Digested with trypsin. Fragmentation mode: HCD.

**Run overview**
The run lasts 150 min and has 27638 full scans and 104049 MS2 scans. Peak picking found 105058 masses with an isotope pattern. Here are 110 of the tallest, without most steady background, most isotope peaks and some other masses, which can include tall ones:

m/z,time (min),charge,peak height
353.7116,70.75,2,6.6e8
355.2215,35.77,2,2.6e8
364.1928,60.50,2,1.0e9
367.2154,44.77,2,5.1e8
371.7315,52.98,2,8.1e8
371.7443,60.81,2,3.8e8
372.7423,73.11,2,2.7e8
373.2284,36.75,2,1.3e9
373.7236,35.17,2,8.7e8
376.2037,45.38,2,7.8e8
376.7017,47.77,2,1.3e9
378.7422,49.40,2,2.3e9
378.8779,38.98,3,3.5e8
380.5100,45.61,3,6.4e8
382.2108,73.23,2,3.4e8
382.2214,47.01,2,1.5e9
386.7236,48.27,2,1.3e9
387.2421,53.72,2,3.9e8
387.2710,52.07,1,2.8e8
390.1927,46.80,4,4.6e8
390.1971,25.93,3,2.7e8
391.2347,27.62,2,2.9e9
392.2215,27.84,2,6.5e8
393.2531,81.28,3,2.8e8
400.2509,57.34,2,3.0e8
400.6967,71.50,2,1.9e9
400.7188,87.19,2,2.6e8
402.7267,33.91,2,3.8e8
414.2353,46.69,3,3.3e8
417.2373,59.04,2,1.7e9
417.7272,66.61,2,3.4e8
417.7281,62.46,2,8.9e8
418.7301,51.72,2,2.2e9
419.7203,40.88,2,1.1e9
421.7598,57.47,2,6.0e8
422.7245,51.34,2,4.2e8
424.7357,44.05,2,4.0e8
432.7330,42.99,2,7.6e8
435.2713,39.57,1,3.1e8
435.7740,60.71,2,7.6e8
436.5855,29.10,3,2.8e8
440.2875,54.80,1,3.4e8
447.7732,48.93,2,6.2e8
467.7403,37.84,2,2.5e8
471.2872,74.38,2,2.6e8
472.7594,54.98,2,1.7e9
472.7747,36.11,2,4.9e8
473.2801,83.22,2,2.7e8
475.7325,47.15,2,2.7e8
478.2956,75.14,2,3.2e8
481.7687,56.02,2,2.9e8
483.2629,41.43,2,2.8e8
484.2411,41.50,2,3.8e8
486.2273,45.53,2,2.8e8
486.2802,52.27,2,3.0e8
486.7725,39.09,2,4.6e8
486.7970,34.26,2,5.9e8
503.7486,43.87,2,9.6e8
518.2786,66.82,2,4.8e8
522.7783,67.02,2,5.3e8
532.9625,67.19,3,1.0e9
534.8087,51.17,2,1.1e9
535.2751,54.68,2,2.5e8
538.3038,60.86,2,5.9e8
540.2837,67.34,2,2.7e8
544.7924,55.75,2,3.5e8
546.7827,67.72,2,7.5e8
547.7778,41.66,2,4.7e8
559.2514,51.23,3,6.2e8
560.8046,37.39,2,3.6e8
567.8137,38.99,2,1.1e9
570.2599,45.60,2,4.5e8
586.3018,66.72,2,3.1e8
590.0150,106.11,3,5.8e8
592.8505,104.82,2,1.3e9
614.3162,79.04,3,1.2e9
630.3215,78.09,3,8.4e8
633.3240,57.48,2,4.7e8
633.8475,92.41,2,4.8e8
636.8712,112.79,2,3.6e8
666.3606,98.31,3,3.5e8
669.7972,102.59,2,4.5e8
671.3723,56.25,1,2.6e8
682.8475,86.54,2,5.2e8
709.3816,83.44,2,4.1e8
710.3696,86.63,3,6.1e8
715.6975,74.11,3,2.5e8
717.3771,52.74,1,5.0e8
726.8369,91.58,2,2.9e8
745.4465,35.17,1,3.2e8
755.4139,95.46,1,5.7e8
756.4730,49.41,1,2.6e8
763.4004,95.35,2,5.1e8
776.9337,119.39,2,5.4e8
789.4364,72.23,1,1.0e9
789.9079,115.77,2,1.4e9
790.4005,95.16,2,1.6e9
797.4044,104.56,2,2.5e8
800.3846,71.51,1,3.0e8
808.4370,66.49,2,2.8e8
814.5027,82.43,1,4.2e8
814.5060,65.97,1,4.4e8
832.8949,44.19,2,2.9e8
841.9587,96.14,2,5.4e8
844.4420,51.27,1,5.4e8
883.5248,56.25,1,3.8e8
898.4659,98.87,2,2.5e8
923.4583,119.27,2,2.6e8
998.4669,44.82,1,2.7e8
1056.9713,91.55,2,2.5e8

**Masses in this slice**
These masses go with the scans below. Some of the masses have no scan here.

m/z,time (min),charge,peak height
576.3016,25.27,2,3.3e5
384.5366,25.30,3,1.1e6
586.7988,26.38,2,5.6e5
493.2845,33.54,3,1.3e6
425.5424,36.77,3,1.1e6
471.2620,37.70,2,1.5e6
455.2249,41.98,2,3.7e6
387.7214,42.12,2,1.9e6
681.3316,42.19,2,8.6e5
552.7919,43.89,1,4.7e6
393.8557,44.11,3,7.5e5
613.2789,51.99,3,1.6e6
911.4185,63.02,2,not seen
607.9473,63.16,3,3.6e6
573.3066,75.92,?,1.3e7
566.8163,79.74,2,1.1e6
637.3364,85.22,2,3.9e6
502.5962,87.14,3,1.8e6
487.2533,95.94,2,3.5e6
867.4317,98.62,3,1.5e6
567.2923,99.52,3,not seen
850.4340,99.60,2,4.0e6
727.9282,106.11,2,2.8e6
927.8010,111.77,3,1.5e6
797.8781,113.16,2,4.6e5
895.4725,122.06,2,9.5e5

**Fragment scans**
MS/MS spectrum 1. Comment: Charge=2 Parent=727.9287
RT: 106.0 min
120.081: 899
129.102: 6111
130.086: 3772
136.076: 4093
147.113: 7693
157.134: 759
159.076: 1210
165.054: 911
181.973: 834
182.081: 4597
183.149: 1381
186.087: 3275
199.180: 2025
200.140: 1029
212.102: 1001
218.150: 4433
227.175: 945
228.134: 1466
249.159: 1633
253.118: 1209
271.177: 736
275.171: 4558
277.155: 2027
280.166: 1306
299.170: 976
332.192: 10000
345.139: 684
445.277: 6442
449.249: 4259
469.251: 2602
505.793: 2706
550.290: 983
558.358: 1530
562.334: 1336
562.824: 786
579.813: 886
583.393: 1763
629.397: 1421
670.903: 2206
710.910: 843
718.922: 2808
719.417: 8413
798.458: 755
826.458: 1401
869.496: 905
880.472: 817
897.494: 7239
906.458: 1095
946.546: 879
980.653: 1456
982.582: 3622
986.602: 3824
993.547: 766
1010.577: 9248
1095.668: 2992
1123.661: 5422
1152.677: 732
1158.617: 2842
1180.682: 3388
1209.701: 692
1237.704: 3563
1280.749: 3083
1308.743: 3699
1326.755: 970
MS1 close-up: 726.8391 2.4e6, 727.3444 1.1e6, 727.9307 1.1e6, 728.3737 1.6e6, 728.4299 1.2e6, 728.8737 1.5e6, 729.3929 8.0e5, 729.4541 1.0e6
Fragment annotation:
- immonium F, 120.081
- y(1)-H2O, 129.102
- y(1)-NH3, 130.086
- y(1), 147.113
- int GGA, 186.087
- int IL-CO, 199.180
- y(2)-H2O, 200.140
- b(2), 212.102
- y(2), 218.150
- int IL, 227.175
- int LGG, 228.134
- y(3), 275.171
- int LGGA, 299.170
- y(4), 332.192
- y(5), 445.277
- b(8)(2+), 449.249
- b(4), 469.251
- b(9)(2+), 505.793
- y(6), 558.358
- b(10)(2+), 562.334
- y(7), 629.397
- y(13)(2+), 670.903
- precursor-H2O(2+), 718.922
- precursor-NH3(2+), 719.417
- a(7), 798.458
- b(7), 826.458
- a(8), 869.496
- b(8)-NH3, 880.472
- b(8), 897.494
- a(9), 982.582
- y(10), 986.602
- b(9)-NH3, 993.547
- b(9), 1010.577
- a(10), 1095.668
- b(10), 1123.661
- b(11), 1180.682
- a(12), 1209.701
- b(12), 1237.704
- a(13), 1280.749
- b(13), 1308.743
Sequence: NPTRPFLAILGGAK (secure, 99%)

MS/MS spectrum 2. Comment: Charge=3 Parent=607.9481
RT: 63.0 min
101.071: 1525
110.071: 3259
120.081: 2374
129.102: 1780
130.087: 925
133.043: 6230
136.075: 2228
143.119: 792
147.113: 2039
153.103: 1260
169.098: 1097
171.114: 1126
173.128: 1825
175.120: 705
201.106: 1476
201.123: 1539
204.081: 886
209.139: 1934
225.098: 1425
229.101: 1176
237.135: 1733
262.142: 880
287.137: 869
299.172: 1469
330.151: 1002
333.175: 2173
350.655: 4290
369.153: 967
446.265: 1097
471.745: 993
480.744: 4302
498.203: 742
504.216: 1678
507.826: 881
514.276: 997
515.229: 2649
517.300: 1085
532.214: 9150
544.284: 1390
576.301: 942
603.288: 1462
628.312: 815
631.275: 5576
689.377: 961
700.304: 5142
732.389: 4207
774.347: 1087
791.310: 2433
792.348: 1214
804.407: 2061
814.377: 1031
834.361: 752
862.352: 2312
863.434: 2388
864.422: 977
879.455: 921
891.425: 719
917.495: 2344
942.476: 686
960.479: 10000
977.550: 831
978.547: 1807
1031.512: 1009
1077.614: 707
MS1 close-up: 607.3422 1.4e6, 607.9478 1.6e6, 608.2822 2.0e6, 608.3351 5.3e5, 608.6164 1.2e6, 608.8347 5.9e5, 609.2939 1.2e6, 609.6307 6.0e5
Fragment annotation:
- immonium H, 110.071
- y(1)-H2O, 129.102
- y(1)-NH3, 130.087
- immonium C(cam), 133.043
- immonium Y, 136.075
- y(1), 147.113
- int AP, 169.098
- int PM-CO, 201.106
- b(2), 225.098
- int PM, 229.101
- y(2), 262.142
- int TNA, 287.137
- int NAI, 299.172
- int PMT, 330.151
- y(3), 333.175
- b(4), 369.153
- y(4), 446.265
- y(9)-H2O(2+), 471.745
- y(9)(2+), 480.744
- a(5), 504.216
- int PMTNA, 515.229
- y(5), 517.300
- b(5), 532.214
- a(6), 603.288
- int PMTNAI, 628.312
- b(6), 631.275
- y(7), 732.389
- b(7), 791.310
- y(16)-NH3(2+), 834.361
- b(8), 862.352
- y(8), 863.434
- y(9)-H2O, 942.476
- y(9), 960.479
- y(10), 1031.512
Sequence: HSSGYVC[Carbamidomethyl]APMTNAIADK (secure, 99%)

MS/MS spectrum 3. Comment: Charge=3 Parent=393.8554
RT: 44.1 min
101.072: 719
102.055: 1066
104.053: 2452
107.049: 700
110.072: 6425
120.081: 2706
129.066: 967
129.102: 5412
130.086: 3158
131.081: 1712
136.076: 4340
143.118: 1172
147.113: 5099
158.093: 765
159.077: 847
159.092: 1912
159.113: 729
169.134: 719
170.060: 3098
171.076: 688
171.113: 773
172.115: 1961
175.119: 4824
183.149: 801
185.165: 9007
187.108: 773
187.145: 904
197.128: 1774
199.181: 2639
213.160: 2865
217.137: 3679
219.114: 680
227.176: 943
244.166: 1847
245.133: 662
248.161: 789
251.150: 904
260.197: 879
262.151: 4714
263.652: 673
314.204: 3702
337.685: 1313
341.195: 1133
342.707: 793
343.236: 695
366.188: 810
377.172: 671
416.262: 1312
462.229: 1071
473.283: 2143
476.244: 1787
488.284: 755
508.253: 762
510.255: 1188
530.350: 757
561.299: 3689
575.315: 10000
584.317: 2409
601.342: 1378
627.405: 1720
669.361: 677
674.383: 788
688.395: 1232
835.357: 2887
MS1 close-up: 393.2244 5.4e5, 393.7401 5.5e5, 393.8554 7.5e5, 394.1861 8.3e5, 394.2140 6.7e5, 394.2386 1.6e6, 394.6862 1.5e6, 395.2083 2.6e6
Fragment annotation:
- immonium E, 102.055
- immonium M, 104.053
- immonium H, 110.072
- y(1)-H2O, 129.102
- y(1)-NH3, 130.086
- immonium Y, 136.076
- y(1), 147.113
- y(2)-NH3, 187.108
- a(2), 217.137
- b(2), 245.133
- y(3), 341.195
- y(7), 835.357
Sequence: MLVSDEYHGK isolated at M+1 (uncertain, 45%) / anything else (uncertain, 55%)

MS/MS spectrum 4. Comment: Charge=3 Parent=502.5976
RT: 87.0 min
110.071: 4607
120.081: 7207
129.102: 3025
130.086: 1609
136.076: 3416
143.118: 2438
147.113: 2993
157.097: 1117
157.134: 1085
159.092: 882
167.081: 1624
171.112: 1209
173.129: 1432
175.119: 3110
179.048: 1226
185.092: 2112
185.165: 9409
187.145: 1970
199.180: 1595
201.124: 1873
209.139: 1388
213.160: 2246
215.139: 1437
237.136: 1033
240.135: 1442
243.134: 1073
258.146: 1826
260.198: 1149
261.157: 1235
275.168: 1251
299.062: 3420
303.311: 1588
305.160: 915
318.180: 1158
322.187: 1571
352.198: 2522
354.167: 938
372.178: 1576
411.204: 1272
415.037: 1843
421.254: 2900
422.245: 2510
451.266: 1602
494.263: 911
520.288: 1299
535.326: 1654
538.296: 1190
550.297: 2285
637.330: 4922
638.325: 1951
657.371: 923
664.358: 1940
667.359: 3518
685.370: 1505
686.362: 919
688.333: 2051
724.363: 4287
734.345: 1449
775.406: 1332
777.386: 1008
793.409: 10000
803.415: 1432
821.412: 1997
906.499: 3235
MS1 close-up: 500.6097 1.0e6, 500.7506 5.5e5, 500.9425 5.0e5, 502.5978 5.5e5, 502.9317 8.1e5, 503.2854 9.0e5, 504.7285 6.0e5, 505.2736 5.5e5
Fragment annotation:
- immonium H, 110.071
- immonium F, 120.081
- y(1), 175.119
- a(2), 187.145
- b(2), 215.139
- y(2)-NH3, 305.160
- y(2), 322.187
- b(3), 352.198
- y(6)-NH3(2+), 354.167
- y(7)(2+), 411.204
- y(3), 421.254
- b(4), 451.266
- b(5)-H2O, 520.288
- b(5), 538.296
- y(4), 550.297
- y(5), 637.330
- a(6), 657.371
- b(6)-H2O, 667.359
- b(6), 685.370
- y(6), 724.363
- y(7)-H2O, 803.415
- y(7), 821.412
Sequence: TLHVSFPSSEVFR (secure, 99%)

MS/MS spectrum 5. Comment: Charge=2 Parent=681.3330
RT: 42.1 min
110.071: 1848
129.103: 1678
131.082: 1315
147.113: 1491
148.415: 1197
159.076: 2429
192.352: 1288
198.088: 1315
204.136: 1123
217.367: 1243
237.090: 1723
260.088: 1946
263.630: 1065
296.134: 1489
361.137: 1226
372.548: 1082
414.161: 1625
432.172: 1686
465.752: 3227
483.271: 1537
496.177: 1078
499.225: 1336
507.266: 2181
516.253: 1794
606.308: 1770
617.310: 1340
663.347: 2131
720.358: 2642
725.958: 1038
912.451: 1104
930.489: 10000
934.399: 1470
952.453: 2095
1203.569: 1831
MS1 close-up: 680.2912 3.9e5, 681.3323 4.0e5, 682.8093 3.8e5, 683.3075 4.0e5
Fragment annotation:
- y(1)-H2O, 129.103
- a(2), 131.082
- y(1), 147.113
- b(2), 159.076
- b(3)-H2O, 198.088
- y(2), 204.136
- int SGD, 260.088
- int SGDT, 361.137
- b(5)-H2O, 414.161
- b(5), 432.172
- y(9)(2+), 465.752
- y(10)-H2O(2+), 507.266
- y(6), 606.308
- y(7), 720.358
- y(9), 930.489
Sequence: ASGDTPINTETAGK (probable, 90%)

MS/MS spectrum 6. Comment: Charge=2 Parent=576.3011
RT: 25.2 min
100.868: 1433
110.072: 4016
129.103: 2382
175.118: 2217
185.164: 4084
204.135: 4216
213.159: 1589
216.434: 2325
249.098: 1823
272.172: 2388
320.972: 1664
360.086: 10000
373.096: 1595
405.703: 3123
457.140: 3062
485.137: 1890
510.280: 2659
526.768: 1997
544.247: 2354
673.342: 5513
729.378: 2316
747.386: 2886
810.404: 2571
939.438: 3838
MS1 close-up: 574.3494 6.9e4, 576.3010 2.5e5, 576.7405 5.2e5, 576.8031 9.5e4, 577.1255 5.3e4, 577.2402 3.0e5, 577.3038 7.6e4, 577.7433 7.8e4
Fragment annotation:
- immonium H, 110.072
- y(1), 175.118
- a(2), 185.164
- b(2), 213.159
- y(2), 272.172
- y(6)(2+), 405.703
- y(4), 510.280
- y(8)(2+), 526.768
- y(5), 673.342
- y(6), 810.404
- y(7), 939.438
Sequence: VIEHYTHPR (secure, 99%)

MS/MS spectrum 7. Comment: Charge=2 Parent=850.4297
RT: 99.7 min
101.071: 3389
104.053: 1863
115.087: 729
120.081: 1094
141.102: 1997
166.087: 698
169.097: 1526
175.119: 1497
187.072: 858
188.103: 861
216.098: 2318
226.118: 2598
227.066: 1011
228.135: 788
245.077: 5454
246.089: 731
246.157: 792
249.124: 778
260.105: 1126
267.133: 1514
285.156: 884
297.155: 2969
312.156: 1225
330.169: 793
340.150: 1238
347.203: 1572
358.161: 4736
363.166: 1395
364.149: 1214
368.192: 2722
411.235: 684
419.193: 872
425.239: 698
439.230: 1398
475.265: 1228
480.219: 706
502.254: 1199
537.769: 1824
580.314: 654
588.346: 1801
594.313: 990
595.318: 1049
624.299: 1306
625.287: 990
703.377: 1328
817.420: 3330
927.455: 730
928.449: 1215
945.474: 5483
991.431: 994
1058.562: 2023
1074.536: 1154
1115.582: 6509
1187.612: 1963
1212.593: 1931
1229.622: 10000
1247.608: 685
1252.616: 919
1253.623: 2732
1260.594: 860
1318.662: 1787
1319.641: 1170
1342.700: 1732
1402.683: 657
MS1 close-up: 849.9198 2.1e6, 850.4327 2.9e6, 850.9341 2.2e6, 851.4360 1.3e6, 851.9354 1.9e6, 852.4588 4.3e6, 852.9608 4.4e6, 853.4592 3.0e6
Fragment annotation:
- immonium Q, 101.071
- y(1), 175.119
- b(2)-H2O, 227.066
- int IN, 228.135
- b(2), 245.077
- y(2), 246.157
- int ING, 285.156
- a(3), 330.169
- b(3)-H2O, 340.150
- y(3), 347.203
- b(3), 358.161
- y(4), 475.265
- y(5), 588.346
- b(6)-H2O, 624.299
- b(6)-NH3, 625.287
- y(6), 703.377
- y(7), 817.420
- y(8)-H2O, 927.455
- y(8)-NH3, 928.449
- y(8), 945.474
- y(9), 1058.562
- y(10), 1115.582
- y(11)-NH3, 1212.593
- y(11), 1229.622
- y(12), 1342.700
Sequence: EDIINGLQNDLQTAR (secure, 99%)

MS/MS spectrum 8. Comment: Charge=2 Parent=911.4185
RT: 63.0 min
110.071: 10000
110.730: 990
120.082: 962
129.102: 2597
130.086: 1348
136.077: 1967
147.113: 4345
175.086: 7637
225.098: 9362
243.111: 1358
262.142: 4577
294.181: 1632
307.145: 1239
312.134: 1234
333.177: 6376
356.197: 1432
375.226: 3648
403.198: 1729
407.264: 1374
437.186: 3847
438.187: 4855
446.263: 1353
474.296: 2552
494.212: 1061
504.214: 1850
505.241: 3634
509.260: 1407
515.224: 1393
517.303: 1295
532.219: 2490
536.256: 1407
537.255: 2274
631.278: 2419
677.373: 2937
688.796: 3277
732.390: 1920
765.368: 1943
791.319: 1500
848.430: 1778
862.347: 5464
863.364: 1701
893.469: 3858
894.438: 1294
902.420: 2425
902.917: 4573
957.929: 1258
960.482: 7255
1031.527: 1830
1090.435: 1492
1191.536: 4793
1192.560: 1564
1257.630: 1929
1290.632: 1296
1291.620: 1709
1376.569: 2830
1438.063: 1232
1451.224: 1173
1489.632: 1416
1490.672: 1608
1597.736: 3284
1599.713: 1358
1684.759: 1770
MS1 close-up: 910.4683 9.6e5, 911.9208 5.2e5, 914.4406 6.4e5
The same neutral mass as scan 2, in a different charge state and at about the same time. Shared peaks include scan 2's y(1), y(2), y(3), y(4), y(5), y(7), y(9) and y(10).
Fragment annotation:
- immonium H, 110.071
- y(1)-H2O, 129.102
- y(1)-NH3, 130.086
- immonium Y, 136.077
- y(1), 147.113
- b(2), 225.098
- y(2), 262.142
- b(3), 312.134
- y(3), 333.177
- y(4), 446.263
- y(5), 517.303
- b(5), 532.219
- b(6), 631.278
- b(13)(2+), 688.796
- y(7), 732.390
- b(7), 791.319
- b(8), 862.347
- precursor-H2O(2+), 902.420
- precursor-NH3(2+), 902.917
- y(9), 960.482
- y(10), 1031.527
- b(10), 1090.435
- y(11), 1191.536
- y(12), 1290.632
- b(13), 1376.569
- b(14), 1489.632
- y(15), 1597.736
- y(16), 1684.759
Sequence: HSSGYVC[Carbamidomethyl]APMTNAIADK (secure, 99%)

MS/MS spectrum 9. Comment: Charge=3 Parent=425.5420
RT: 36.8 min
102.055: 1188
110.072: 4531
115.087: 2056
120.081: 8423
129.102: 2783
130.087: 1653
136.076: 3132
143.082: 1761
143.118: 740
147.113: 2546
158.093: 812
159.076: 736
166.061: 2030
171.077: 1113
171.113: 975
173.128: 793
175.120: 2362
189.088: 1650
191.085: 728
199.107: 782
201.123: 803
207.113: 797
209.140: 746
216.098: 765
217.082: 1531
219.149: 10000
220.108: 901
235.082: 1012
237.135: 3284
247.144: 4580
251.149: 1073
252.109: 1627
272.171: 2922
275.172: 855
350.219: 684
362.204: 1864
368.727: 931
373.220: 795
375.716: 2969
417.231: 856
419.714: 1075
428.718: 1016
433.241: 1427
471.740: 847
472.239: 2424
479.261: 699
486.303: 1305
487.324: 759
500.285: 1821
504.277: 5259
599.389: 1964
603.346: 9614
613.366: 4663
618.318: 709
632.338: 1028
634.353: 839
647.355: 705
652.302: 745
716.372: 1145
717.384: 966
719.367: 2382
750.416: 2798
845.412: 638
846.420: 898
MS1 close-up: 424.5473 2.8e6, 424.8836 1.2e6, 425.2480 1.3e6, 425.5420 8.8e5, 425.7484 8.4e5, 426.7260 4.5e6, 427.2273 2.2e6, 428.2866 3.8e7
Fragment annotation:
- immonium E, 102.055
- immonium H, 110.072
- a(2), 115.087
- immonium F, 120.081
- b(2), 143.082
- y(1)-NH3, 158.093
- y(1), 175.120
- y(7)-H2O(2+), 419.714
- y(7)(2+), 428.718
- y(5), 618.318
- y(6), 719.367
Sequence: AAEFHTESVQR (favoured, 75%) / anything else (outside chance, 25%)

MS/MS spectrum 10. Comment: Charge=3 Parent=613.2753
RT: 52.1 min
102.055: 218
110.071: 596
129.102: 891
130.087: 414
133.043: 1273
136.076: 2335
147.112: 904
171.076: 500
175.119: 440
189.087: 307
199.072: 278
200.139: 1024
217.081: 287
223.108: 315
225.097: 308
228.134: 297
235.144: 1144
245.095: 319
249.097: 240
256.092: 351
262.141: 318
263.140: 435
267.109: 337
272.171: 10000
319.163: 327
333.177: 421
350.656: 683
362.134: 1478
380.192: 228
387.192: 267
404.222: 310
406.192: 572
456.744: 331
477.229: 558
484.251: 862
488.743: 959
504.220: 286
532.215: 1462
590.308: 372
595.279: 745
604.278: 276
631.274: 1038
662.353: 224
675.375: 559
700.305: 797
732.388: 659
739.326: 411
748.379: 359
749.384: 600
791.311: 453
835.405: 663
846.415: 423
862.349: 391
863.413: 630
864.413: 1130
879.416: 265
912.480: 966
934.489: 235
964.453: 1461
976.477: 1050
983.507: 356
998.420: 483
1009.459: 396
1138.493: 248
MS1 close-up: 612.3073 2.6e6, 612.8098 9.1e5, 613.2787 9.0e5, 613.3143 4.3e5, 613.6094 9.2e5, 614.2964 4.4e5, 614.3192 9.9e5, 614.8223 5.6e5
Relative to scan 2, the neutral mass is about 15.98 Da heavier. Recurring here: that scan's b(5), b(6), b(7), b(8), y(1), y(2), y(3) and y(7). Moved by the same mass, divided by the ion's charge: scan 2's y(8) to 879.416, y(9) to 976.477, y(9)(2+) to 488.743.
Fragment annotation:
- immonium H, 110.071
- y(1)-H2O, 129.102
- y(1)-NH3, 130.087
- immonium C(cam), 133.043
- immonium Y, 136.076
- y(1), 147.112
- b(2), 225.097
- y(2), 262.141
- y(3), 333.177
- y(9)-CH4SO(2+), 456.744
- y(9)(2+), 488.743
- a(5), 504.220
- b(5), 532.215
- y(11)-H2O(2+), 595.279
- y(11)(2+), 604.278
- b(6), 631.274
- y(7), 732.388
- b(7), 791.311
- b(8), 862.349
- y(8), 879.416
- y(9)-CH4SO, 912.480
- y(9), 976.477
Sequence: HSSGYVC[Carbamidomethyl]APM[Oxidation]TNAIADK (secure, 99%)

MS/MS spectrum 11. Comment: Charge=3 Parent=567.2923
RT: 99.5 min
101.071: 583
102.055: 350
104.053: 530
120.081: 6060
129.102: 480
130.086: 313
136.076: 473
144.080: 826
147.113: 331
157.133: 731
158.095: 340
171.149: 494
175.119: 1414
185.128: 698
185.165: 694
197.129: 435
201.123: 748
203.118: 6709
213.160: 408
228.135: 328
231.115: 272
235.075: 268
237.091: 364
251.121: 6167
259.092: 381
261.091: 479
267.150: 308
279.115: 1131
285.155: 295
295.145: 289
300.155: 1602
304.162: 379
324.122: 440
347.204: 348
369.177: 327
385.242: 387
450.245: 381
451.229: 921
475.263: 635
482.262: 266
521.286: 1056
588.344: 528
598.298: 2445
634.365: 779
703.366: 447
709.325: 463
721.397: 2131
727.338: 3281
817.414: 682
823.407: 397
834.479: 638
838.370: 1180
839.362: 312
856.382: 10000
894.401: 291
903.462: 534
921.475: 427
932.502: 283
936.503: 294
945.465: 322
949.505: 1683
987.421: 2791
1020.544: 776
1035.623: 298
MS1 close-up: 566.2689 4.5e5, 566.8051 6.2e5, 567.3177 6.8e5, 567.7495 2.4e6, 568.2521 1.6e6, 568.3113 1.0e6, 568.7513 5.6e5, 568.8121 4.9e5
Same neutral mass as scan 7, at another charge and at about the same time. Shared peaks include that scan's y(1), y(3), y(4), y(5), y(6), y(7) and y(8).
Fragment annotation:
- immonium Q, 101.071
- a(1), 102.055
- y(1)-NH3, 158.095
- y(1), 175.119
- y(3), 347.204
- y(4), 475.263
- y(5), 588.344
- y(6), 703.366
- y(7), 817.414
- y(8), 945.465
Sequence: EDIINGLQNDLQTAR (probable, 90%)
Likely interfering peptide: FMEEFFER (2+, m/z 567.75): b(2) 279.115, y(2) 304.162, y(3) 451.229, y(4) 598.298, y(5) 727.338, y(6) 856.382, y(7) 987.421

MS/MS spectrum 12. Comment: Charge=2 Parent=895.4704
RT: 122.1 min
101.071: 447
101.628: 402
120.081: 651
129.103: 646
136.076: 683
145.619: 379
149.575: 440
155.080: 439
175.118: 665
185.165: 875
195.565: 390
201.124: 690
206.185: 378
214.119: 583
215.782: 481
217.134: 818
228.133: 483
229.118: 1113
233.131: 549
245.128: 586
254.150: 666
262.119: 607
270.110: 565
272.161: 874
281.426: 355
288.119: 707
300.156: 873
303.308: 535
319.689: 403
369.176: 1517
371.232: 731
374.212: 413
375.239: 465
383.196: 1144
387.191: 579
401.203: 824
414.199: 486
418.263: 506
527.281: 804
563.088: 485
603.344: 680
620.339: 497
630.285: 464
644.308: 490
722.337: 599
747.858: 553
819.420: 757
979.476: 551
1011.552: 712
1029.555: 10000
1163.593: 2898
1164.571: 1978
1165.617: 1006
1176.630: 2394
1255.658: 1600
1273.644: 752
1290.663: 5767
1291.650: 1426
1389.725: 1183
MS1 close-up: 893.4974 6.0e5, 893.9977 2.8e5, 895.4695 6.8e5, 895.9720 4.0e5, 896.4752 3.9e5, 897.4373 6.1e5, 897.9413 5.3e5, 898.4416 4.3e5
Fragment annotation:
- immonium F, 120.081
- y(1), 175.118
- a(2), 201.124
- int VN, 214.119
- b(2), 229.118
- y(2)-NH3, 245.128
- int NF, 262.119
- int DAT-H2O, 270.110
- a(3), 272.161
- int DAT, 288.119
- b(3), 300.156
- y(3), 375.239
- b(4)-H2O, 383.196
- b(4), 401.203
- y(5), 603.344
- y(7), 819.420
- y(9)-H2O, 1011.552
- y(9), 1029.555
- y(10), 1176.630
- y(11)-NH3, 1273.644
- y(11), 1290.663
- y(12), 1389.725
Sequence: IDATVNFPITDLDLSR (secure, 99%)

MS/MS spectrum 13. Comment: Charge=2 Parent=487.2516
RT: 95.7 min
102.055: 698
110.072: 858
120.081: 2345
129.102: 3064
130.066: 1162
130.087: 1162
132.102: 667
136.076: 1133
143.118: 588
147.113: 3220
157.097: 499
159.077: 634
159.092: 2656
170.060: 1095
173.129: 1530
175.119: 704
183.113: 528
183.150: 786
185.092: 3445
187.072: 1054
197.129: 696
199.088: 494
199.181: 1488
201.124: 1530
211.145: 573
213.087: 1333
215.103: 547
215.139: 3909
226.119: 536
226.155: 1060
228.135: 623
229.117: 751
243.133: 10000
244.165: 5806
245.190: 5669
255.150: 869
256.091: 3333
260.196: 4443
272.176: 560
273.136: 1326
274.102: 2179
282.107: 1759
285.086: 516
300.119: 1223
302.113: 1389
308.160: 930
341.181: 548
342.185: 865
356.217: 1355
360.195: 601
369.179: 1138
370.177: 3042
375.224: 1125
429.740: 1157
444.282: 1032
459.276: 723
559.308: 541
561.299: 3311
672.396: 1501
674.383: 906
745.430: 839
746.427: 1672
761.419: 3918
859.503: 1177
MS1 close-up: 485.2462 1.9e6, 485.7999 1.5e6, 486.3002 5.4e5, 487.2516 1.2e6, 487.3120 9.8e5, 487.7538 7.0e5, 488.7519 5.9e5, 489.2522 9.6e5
Fragment annotation:
- y(1)-H2O, 129.102
- y(1)-NH3, 130.087
- y(1), 147.113
- immonium W, 159.092
- a(2), 185.092
- b(2), 213.087
- y(2), 260.196
- b(3)-H2O, 282.107
- b(3), 300.119
- y(3), 375.224
- y(7)(2+), 429.740
- y(4), 561.299
- y(5), 674.383
- y(6), 761.419
Sequence: DPSIWDLK (secure, 99%)

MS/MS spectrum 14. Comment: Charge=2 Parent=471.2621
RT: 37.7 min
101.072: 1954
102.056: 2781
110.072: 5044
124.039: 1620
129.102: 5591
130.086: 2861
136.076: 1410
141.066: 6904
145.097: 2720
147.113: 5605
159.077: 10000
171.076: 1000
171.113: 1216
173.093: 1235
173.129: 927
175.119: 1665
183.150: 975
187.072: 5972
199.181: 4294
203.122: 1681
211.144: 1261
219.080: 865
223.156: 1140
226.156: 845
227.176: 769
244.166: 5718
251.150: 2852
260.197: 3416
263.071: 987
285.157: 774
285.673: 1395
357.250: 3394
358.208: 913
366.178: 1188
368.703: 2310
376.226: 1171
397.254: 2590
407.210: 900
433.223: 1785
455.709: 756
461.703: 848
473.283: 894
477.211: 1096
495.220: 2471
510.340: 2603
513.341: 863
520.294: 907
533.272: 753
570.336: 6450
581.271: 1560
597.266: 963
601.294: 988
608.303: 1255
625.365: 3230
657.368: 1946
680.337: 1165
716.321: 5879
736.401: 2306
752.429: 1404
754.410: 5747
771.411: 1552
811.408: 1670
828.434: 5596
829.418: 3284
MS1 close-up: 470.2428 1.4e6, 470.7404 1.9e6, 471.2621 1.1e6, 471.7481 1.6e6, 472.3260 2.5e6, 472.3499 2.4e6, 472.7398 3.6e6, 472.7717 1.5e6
Fragment annotation:
- b(2), 171.113
- y(1), 175.119
- b(3), 285.157
- y(5)(2+), 285.673
- y(4), 473.283
- y(5), 570.336
- y(6), 657.368
- y(7), 771.411
- y(8)-NH3, 811.408
- y(8), 828.434
Sequence: IGNSPAINR (probable, 90%)

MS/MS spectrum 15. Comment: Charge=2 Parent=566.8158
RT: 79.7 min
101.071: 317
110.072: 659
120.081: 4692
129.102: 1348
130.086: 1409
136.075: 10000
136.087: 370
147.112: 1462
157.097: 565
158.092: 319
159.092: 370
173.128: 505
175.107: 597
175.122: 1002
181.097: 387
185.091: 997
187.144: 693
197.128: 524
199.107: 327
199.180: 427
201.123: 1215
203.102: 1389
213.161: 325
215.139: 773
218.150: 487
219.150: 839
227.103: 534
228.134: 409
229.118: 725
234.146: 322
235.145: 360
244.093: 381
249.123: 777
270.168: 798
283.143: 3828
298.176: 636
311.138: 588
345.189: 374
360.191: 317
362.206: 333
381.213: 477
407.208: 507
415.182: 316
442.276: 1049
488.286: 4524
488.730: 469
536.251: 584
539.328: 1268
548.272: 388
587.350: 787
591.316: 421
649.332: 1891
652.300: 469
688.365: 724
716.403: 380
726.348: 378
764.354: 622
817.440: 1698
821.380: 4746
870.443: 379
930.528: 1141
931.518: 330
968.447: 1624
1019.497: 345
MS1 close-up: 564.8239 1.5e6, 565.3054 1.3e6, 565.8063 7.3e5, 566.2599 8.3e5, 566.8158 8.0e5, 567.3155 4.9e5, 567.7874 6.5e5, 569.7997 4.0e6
Fragment annotation:
- immonium F, 120.081
- y(1)-H2O, 129.102
- y(1)-NH3, 130.086
- y(1), 147.112
- a(2), 175.107
- b(2)-H2O, 185.091
- b(2), 203.102
- b(3)-H2O, 298.176
- y(4), 488.286
- y(5), 587.350
- y(6), 716.403
- y(7), 817.440
- y(8), 930.528
Sequence: TTLTEVPPFK (secure, 99%)
Likely interfering peptide: YFGDIEMTR (2+, m/z 566.26): b(2) 311.138, y(3) 407.208, y(4) 536.251, y(5) 649.332, y(6) 764.354, y(7) 821.380, y(8) 968.447

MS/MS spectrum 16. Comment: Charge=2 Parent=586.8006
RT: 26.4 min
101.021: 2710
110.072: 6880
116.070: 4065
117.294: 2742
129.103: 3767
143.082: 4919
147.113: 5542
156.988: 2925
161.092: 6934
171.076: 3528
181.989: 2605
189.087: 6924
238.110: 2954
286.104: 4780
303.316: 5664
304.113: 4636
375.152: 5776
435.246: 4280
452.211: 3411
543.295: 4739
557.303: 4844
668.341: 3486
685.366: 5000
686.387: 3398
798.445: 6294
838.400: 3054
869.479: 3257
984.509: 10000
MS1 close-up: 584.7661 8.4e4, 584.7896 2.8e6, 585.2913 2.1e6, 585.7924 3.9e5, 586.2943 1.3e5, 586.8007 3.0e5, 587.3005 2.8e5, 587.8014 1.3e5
Fragment annotation:
- immonium H, 110.072
- y(1)-H2O, 129.103
- y(1), 147.113
- a(2), 161.092
- b(2)-H2O, 171.076
- b(2), 189.087
- b(3)-H2O, 286.104
- b(3), 304.113
- b(4), 375.152
- y(8)(2+), 435.246
- y(5), 557.303
- y(6)-NH3, 668.341
- y(6), 685.366
- y(7), 798.445
- y(8), 869.479
- y(9), 984.509
Sequence: STDALQHSSVK (secure, 99%)

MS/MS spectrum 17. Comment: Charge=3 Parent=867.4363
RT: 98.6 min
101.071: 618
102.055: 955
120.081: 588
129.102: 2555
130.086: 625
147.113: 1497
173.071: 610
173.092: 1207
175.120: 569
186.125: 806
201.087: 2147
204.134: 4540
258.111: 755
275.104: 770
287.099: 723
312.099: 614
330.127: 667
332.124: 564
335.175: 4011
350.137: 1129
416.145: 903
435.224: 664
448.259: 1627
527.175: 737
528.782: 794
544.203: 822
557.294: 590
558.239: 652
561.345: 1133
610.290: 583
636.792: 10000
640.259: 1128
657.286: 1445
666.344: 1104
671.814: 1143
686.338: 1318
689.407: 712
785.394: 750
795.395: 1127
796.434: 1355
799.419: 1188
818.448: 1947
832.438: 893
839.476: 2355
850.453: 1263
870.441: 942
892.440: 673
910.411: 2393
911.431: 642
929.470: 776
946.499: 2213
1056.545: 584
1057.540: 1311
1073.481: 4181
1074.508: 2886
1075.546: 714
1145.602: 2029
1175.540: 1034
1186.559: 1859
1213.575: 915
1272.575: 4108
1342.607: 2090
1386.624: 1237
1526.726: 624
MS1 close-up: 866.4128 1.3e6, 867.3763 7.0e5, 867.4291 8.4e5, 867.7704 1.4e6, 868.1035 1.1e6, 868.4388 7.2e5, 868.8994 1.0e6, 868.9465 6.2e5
Fragment annotation:
- immonium Q, 101.071
- immonium E, 102.055
- y(1)-H2O, 129.102
- y(1)-NH3, 130.086
- y(1), 147.113
- y(2)-H2O, 186.125
- y(2), 204.134
- b(3), 287.099
- y(3), 335.175
- b(4), 416.145
- y(4), 448.259
- b(5)-NH3, 527.175
- y(9)-H2O(2+), 528.782
- b(5), 544.203
- int PTTEE, 558.239
- y(5), 561.345
- b(6)-NH3, 640.259
- b(6), 657.286
- b(12)(2+), 671.814
- y(6), 689.407
- b(7), 785.394
- y(7), 818.448
- y(8)-NH3, 929.470
- y(8), 946.499
- y(9)-H2O, 1056.545
- y(9)-NH3, 1057.540
- y(10), 1145.602
- b(11), 1213.575
- b(12), 1342.607
- b(14), 1526.726
Sequence: DGNEQIKPTTEELAQQEQLLMGK (secure, 99%)

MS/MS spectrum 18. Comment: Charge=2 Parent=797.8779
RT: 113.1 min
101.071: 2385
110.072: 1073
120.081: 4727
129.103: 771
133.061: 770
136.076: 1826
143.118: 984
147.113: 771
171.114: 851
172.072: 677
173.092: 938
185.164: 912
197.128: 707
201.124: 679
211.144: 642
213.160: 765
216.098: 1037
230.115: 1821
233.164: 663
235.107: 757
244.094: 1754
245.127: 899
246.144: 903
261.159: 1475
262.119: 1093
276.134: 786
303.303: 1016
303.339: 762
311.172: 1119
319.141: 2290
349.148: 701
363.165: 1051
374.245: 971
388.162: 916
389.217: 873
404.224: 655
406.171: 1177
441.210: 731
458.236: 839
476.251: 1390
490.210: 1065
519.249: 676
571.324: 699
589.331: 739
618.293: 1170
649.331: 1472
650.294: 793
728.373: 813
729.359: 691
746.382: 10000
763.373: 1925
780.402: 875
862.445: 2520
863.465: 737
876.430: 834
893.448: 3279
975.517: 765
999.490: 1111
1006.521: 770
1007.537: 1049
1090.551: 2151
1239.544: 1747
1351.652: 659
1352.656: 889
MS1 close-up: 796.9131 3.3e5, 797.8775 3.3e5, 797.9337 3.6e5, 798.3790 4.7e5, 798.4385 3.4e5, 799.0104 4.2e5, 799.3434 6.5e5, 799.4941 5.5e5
Fragment annotation:
- immonium Q, 101.071
- immonium F, 120.081
- a(2), 216.098
- int TAG, 230.115
- b(2), 244.094
- y(4), 404.224
- y(5), 519.249
- y(6), 650.294
- y(7), 763.373
- y(8), 862.445
- y(9), 975.517
- y(10), 1090.551
- y(12), 1351.652
- y(12)+i, 1352.656
Sequence: DQNFDIVLMDTAGR (secure, 99%)

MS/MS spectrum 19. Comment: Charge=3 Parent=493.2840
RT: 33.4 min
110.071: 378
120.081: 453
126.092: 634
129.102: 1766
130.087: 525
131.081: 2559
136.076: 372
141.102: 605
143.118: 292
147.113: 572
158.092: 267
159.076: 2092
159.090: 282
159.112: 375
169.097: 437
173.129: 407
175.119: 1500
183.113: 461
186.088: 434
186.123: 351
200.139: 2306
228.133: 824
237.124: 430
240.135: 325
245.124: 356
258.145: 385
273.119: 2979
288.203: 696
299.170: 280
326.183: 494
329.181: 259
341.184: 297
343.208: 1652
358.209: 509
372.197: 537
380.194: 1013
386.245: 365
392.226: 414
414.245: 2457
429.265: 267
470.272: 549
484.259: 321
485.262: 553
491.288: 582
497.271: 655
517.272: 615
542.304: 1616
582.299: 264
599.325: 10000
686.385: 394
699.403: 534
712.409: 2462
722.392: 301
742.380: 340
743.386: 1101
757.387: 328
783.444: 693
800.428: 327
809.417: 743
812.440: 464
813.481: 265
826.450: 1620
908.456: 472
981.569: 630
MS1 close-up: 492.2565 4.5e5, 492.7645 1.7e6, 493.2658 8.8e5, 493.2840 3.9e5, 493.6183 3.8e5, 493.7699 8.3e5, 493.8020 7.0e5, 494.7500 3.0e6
Fragment annotation:
- y(1)-NH3, 158.092
- y(1), 175.119
- a(2), 200.139
- b(2), 228.133
- y(2), 288.203
- b(3), 329.181
- y(9)(2+), 491.288
- b(5), 497.271
- y(9), 981.569
Sequence: NLTPAPLTSTPPLR (probable, 90%)

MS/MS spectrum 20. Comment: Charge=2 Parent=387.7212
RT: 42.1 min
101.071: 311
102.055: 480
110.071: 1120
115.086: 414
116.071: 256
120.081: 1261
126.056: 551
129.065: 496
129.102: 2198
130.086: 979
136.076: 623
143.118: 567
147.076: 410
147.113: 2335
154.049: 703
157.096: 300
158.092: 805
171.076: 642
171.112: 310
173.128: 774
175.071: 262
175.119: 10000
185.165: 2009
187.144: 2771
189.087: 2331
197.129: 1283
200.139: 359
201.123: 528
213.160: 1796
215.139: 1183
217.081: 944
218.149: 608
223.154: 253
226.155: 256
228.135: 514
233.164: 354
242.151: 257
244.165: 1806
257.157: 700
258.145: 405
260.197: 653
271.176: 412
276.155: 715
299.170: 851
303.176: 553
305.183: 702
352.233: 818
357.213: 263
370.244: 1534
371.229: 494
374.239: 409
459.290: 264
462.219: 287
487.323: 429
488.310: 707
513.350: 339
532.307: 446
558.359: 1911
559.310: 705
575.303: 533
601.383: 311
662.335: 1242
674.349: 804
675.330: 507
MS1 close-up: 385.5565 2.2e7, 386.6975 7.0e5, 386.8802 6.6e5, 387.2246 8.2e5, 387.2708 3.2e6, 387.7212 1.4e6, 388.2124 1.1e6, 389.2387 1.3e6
Fragment annotation:
- immonium E, 102.055
- y(1)-H2O, 129.102
- y(1)-NH3, 130.086
- y(1), 147.113
- a(2), 189.087
- b(2), 217.081
- y(4)(2+), 244.165
- y(2), 260.197
- int ALN, 299.170
- y(3)-NH3, 357.213
- y(3), 374.239
- y(4), 487.323
- y(5), 558.359
Sequence: SEALNLK (secure, 98%)

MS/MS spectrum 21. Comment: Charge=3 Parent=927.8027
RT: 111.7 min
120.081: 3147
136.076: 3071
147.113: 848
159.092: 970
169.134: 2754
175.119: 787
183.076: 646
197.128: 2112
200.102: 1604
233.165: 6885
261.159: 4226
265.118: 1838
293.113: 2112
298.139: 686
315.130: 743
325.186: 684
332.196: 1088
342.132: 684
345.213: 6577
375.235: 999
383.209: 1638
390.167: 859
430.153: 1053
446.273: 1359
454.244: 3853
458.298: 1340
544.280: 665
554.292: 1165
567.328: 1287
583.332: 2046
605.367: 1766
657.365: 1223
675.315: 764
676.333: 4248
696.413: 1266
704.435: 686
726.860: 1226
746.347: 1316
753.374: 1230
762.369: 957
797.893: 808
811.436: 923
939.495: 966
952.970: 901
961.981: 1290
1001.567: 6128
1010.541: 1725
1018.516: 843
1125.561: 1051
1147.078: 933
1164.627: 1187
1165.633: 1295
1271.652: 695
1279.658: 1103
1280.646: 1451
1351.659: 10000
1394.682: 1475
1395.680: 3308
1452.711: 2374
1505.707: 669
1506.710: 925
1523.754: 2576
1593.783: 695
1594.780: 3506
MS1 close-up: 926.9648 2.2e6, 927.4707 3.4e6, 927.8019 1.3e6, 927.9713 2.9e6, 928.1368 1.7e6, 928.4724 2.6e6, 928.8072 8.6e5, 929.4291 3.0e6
Fragment annotation:
- immonium Y, 136.076
- immonium W, 159.092
- int PV-CO, 169.134
- y(1), 175.119
- int PV, 197.128
- int AQ, 200.102
- a(2), 265.118
- b(2), 293.113
- int DAQ, 315.130
- int PED, 342.132
- y(3), 375.235
- int PVW, 383.209
- b(3), 390.167
- int DAQD, 430.153
- y(4), 446.273
- int PVWA, 454.244
- int PVWAI, 567.328
- y(5), 583.332
- b(5), 675.315
- y(12)(2+), 676.333
- y(6), 696.413
- y(13)(2+), 726.860
- b(6), 746.347
- y(14)-H2O(2+), 753.374
- y(14)(2+), 762.369
- y(15)(2+), 797.893
- y(7), 811.436
- y(8), 939.495
- y(19)-H2O(2+), 952.970
- y(19)(2+), 961.981
- y(9), 1010.541
- y(20)(2+), 1018.516
- y(10), 1125.561
- y(22)(2+), 1147.078
- y(12), 1351.659
- y(13), 1452.711
- y(14)-H2O, 1505.707
- y(14)-NH3, 1506.710
- y(14), 1523.754
- y(15), 1594.780
Sequence: YEPVWAIGTGLAATPEDAQDIHASIR (secure, 99%)

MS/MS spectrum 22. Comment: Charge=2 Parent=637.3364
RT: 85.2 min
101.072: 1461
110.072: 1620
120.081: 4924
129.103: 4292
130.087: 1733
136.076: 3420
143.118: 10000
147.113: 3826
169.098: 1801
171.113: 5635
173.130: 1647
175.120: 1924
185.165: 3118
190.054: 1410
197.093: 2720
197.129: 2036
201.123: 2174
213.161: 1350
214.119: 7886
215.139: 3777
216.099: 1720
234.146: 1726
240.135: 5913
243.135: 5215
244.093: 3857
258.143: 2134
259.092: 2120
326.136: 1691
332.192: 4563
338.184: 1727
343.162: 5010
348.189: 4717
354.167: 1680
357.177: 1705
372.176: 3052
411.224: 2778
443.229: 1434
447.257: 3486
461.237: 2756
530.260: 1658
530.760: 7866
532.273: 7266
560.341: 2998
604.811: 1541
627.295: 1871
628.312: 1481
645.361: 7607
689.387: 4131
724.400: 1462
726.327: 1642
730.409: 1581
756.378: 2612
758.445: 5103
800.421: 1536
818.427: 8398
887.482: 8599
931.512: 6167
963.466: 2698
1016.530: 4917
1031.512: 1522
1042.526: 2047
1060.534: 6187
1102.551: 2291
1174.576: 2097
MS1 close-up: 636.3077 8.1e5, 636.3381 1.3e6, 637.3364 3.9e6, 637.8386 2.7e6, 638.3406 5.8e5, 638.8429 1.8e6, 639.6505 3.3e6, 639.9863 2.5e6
Fragment annotation:
- y(1)-H2O, 129.103
- y(1)-NH3, 130.087
- y(1), 147.113
- b(2)-NH3, 197.093
- b(2), 214.119
- y(2), 234.146
- b(3)-NH3, 326.136
- b(3), 343.162
- y(3), 348.189
- int ELE-H2O, 354.167
- int NEL, 357.177
- int ELE, 372.176
- y(4), 447.257
- y(5), 560.341
- y(6), 689.387
- y(7)-H2O, 800.421
- y(7), 818.427
- y(8), 931.512
Sequence: VNELEELVNSK (secure, 99%)

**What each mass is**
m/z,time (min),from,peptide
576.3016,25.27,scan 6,VIEHYTHPR
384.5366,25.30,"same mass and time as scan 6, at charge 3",VIEHYTHPR
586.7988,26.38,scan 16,STDALQHSSVK
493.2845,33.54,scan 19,NLTPAPLTSTPPLR
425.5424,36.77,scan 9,AAEFHTESVQR (uncertain)
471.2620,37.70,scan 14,IGNSPAINR
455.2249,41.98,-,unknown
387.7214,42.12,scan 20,SEALNLK
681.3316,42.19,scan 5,ASGDTPINTETAGK
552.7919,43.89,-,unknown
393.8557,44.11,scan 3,MLVSDEYHGK isolated at M+1 (only a guess)
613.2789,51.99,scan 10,HSSGYVC[Carbamidomethyl]APM[Oxidation]TNAIADK
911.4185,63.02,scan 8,HSSGYVC[Carbamidomethyl]APMTNAIADK
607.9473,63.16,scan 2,HSSGYVC[Carbamidomethyl]APMTNAIADK
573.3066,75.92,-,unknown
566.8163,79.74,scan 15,TTLTEVPPFK
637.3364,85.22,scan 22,VNELEELVNSK
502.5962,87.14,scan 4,TLHVSFPSSEVFR
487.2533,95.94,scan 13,DPSIWDLK
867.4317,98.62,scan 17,DGNEQIKPTTEELAQQEQLLMGK
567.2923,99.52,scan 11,EDIINGLQNDLQTAR
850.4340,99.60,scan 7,EDIINGLQNDLQTAR
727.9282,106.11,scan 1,NPTRPFLAILGGAK
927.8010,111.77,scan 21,YEPVWAIGTGLAATPEDAQDIHASIR
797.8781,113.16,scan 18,DQNFDIVLMDTAGR
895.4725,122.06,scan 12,IDATVNFPITDLDLSR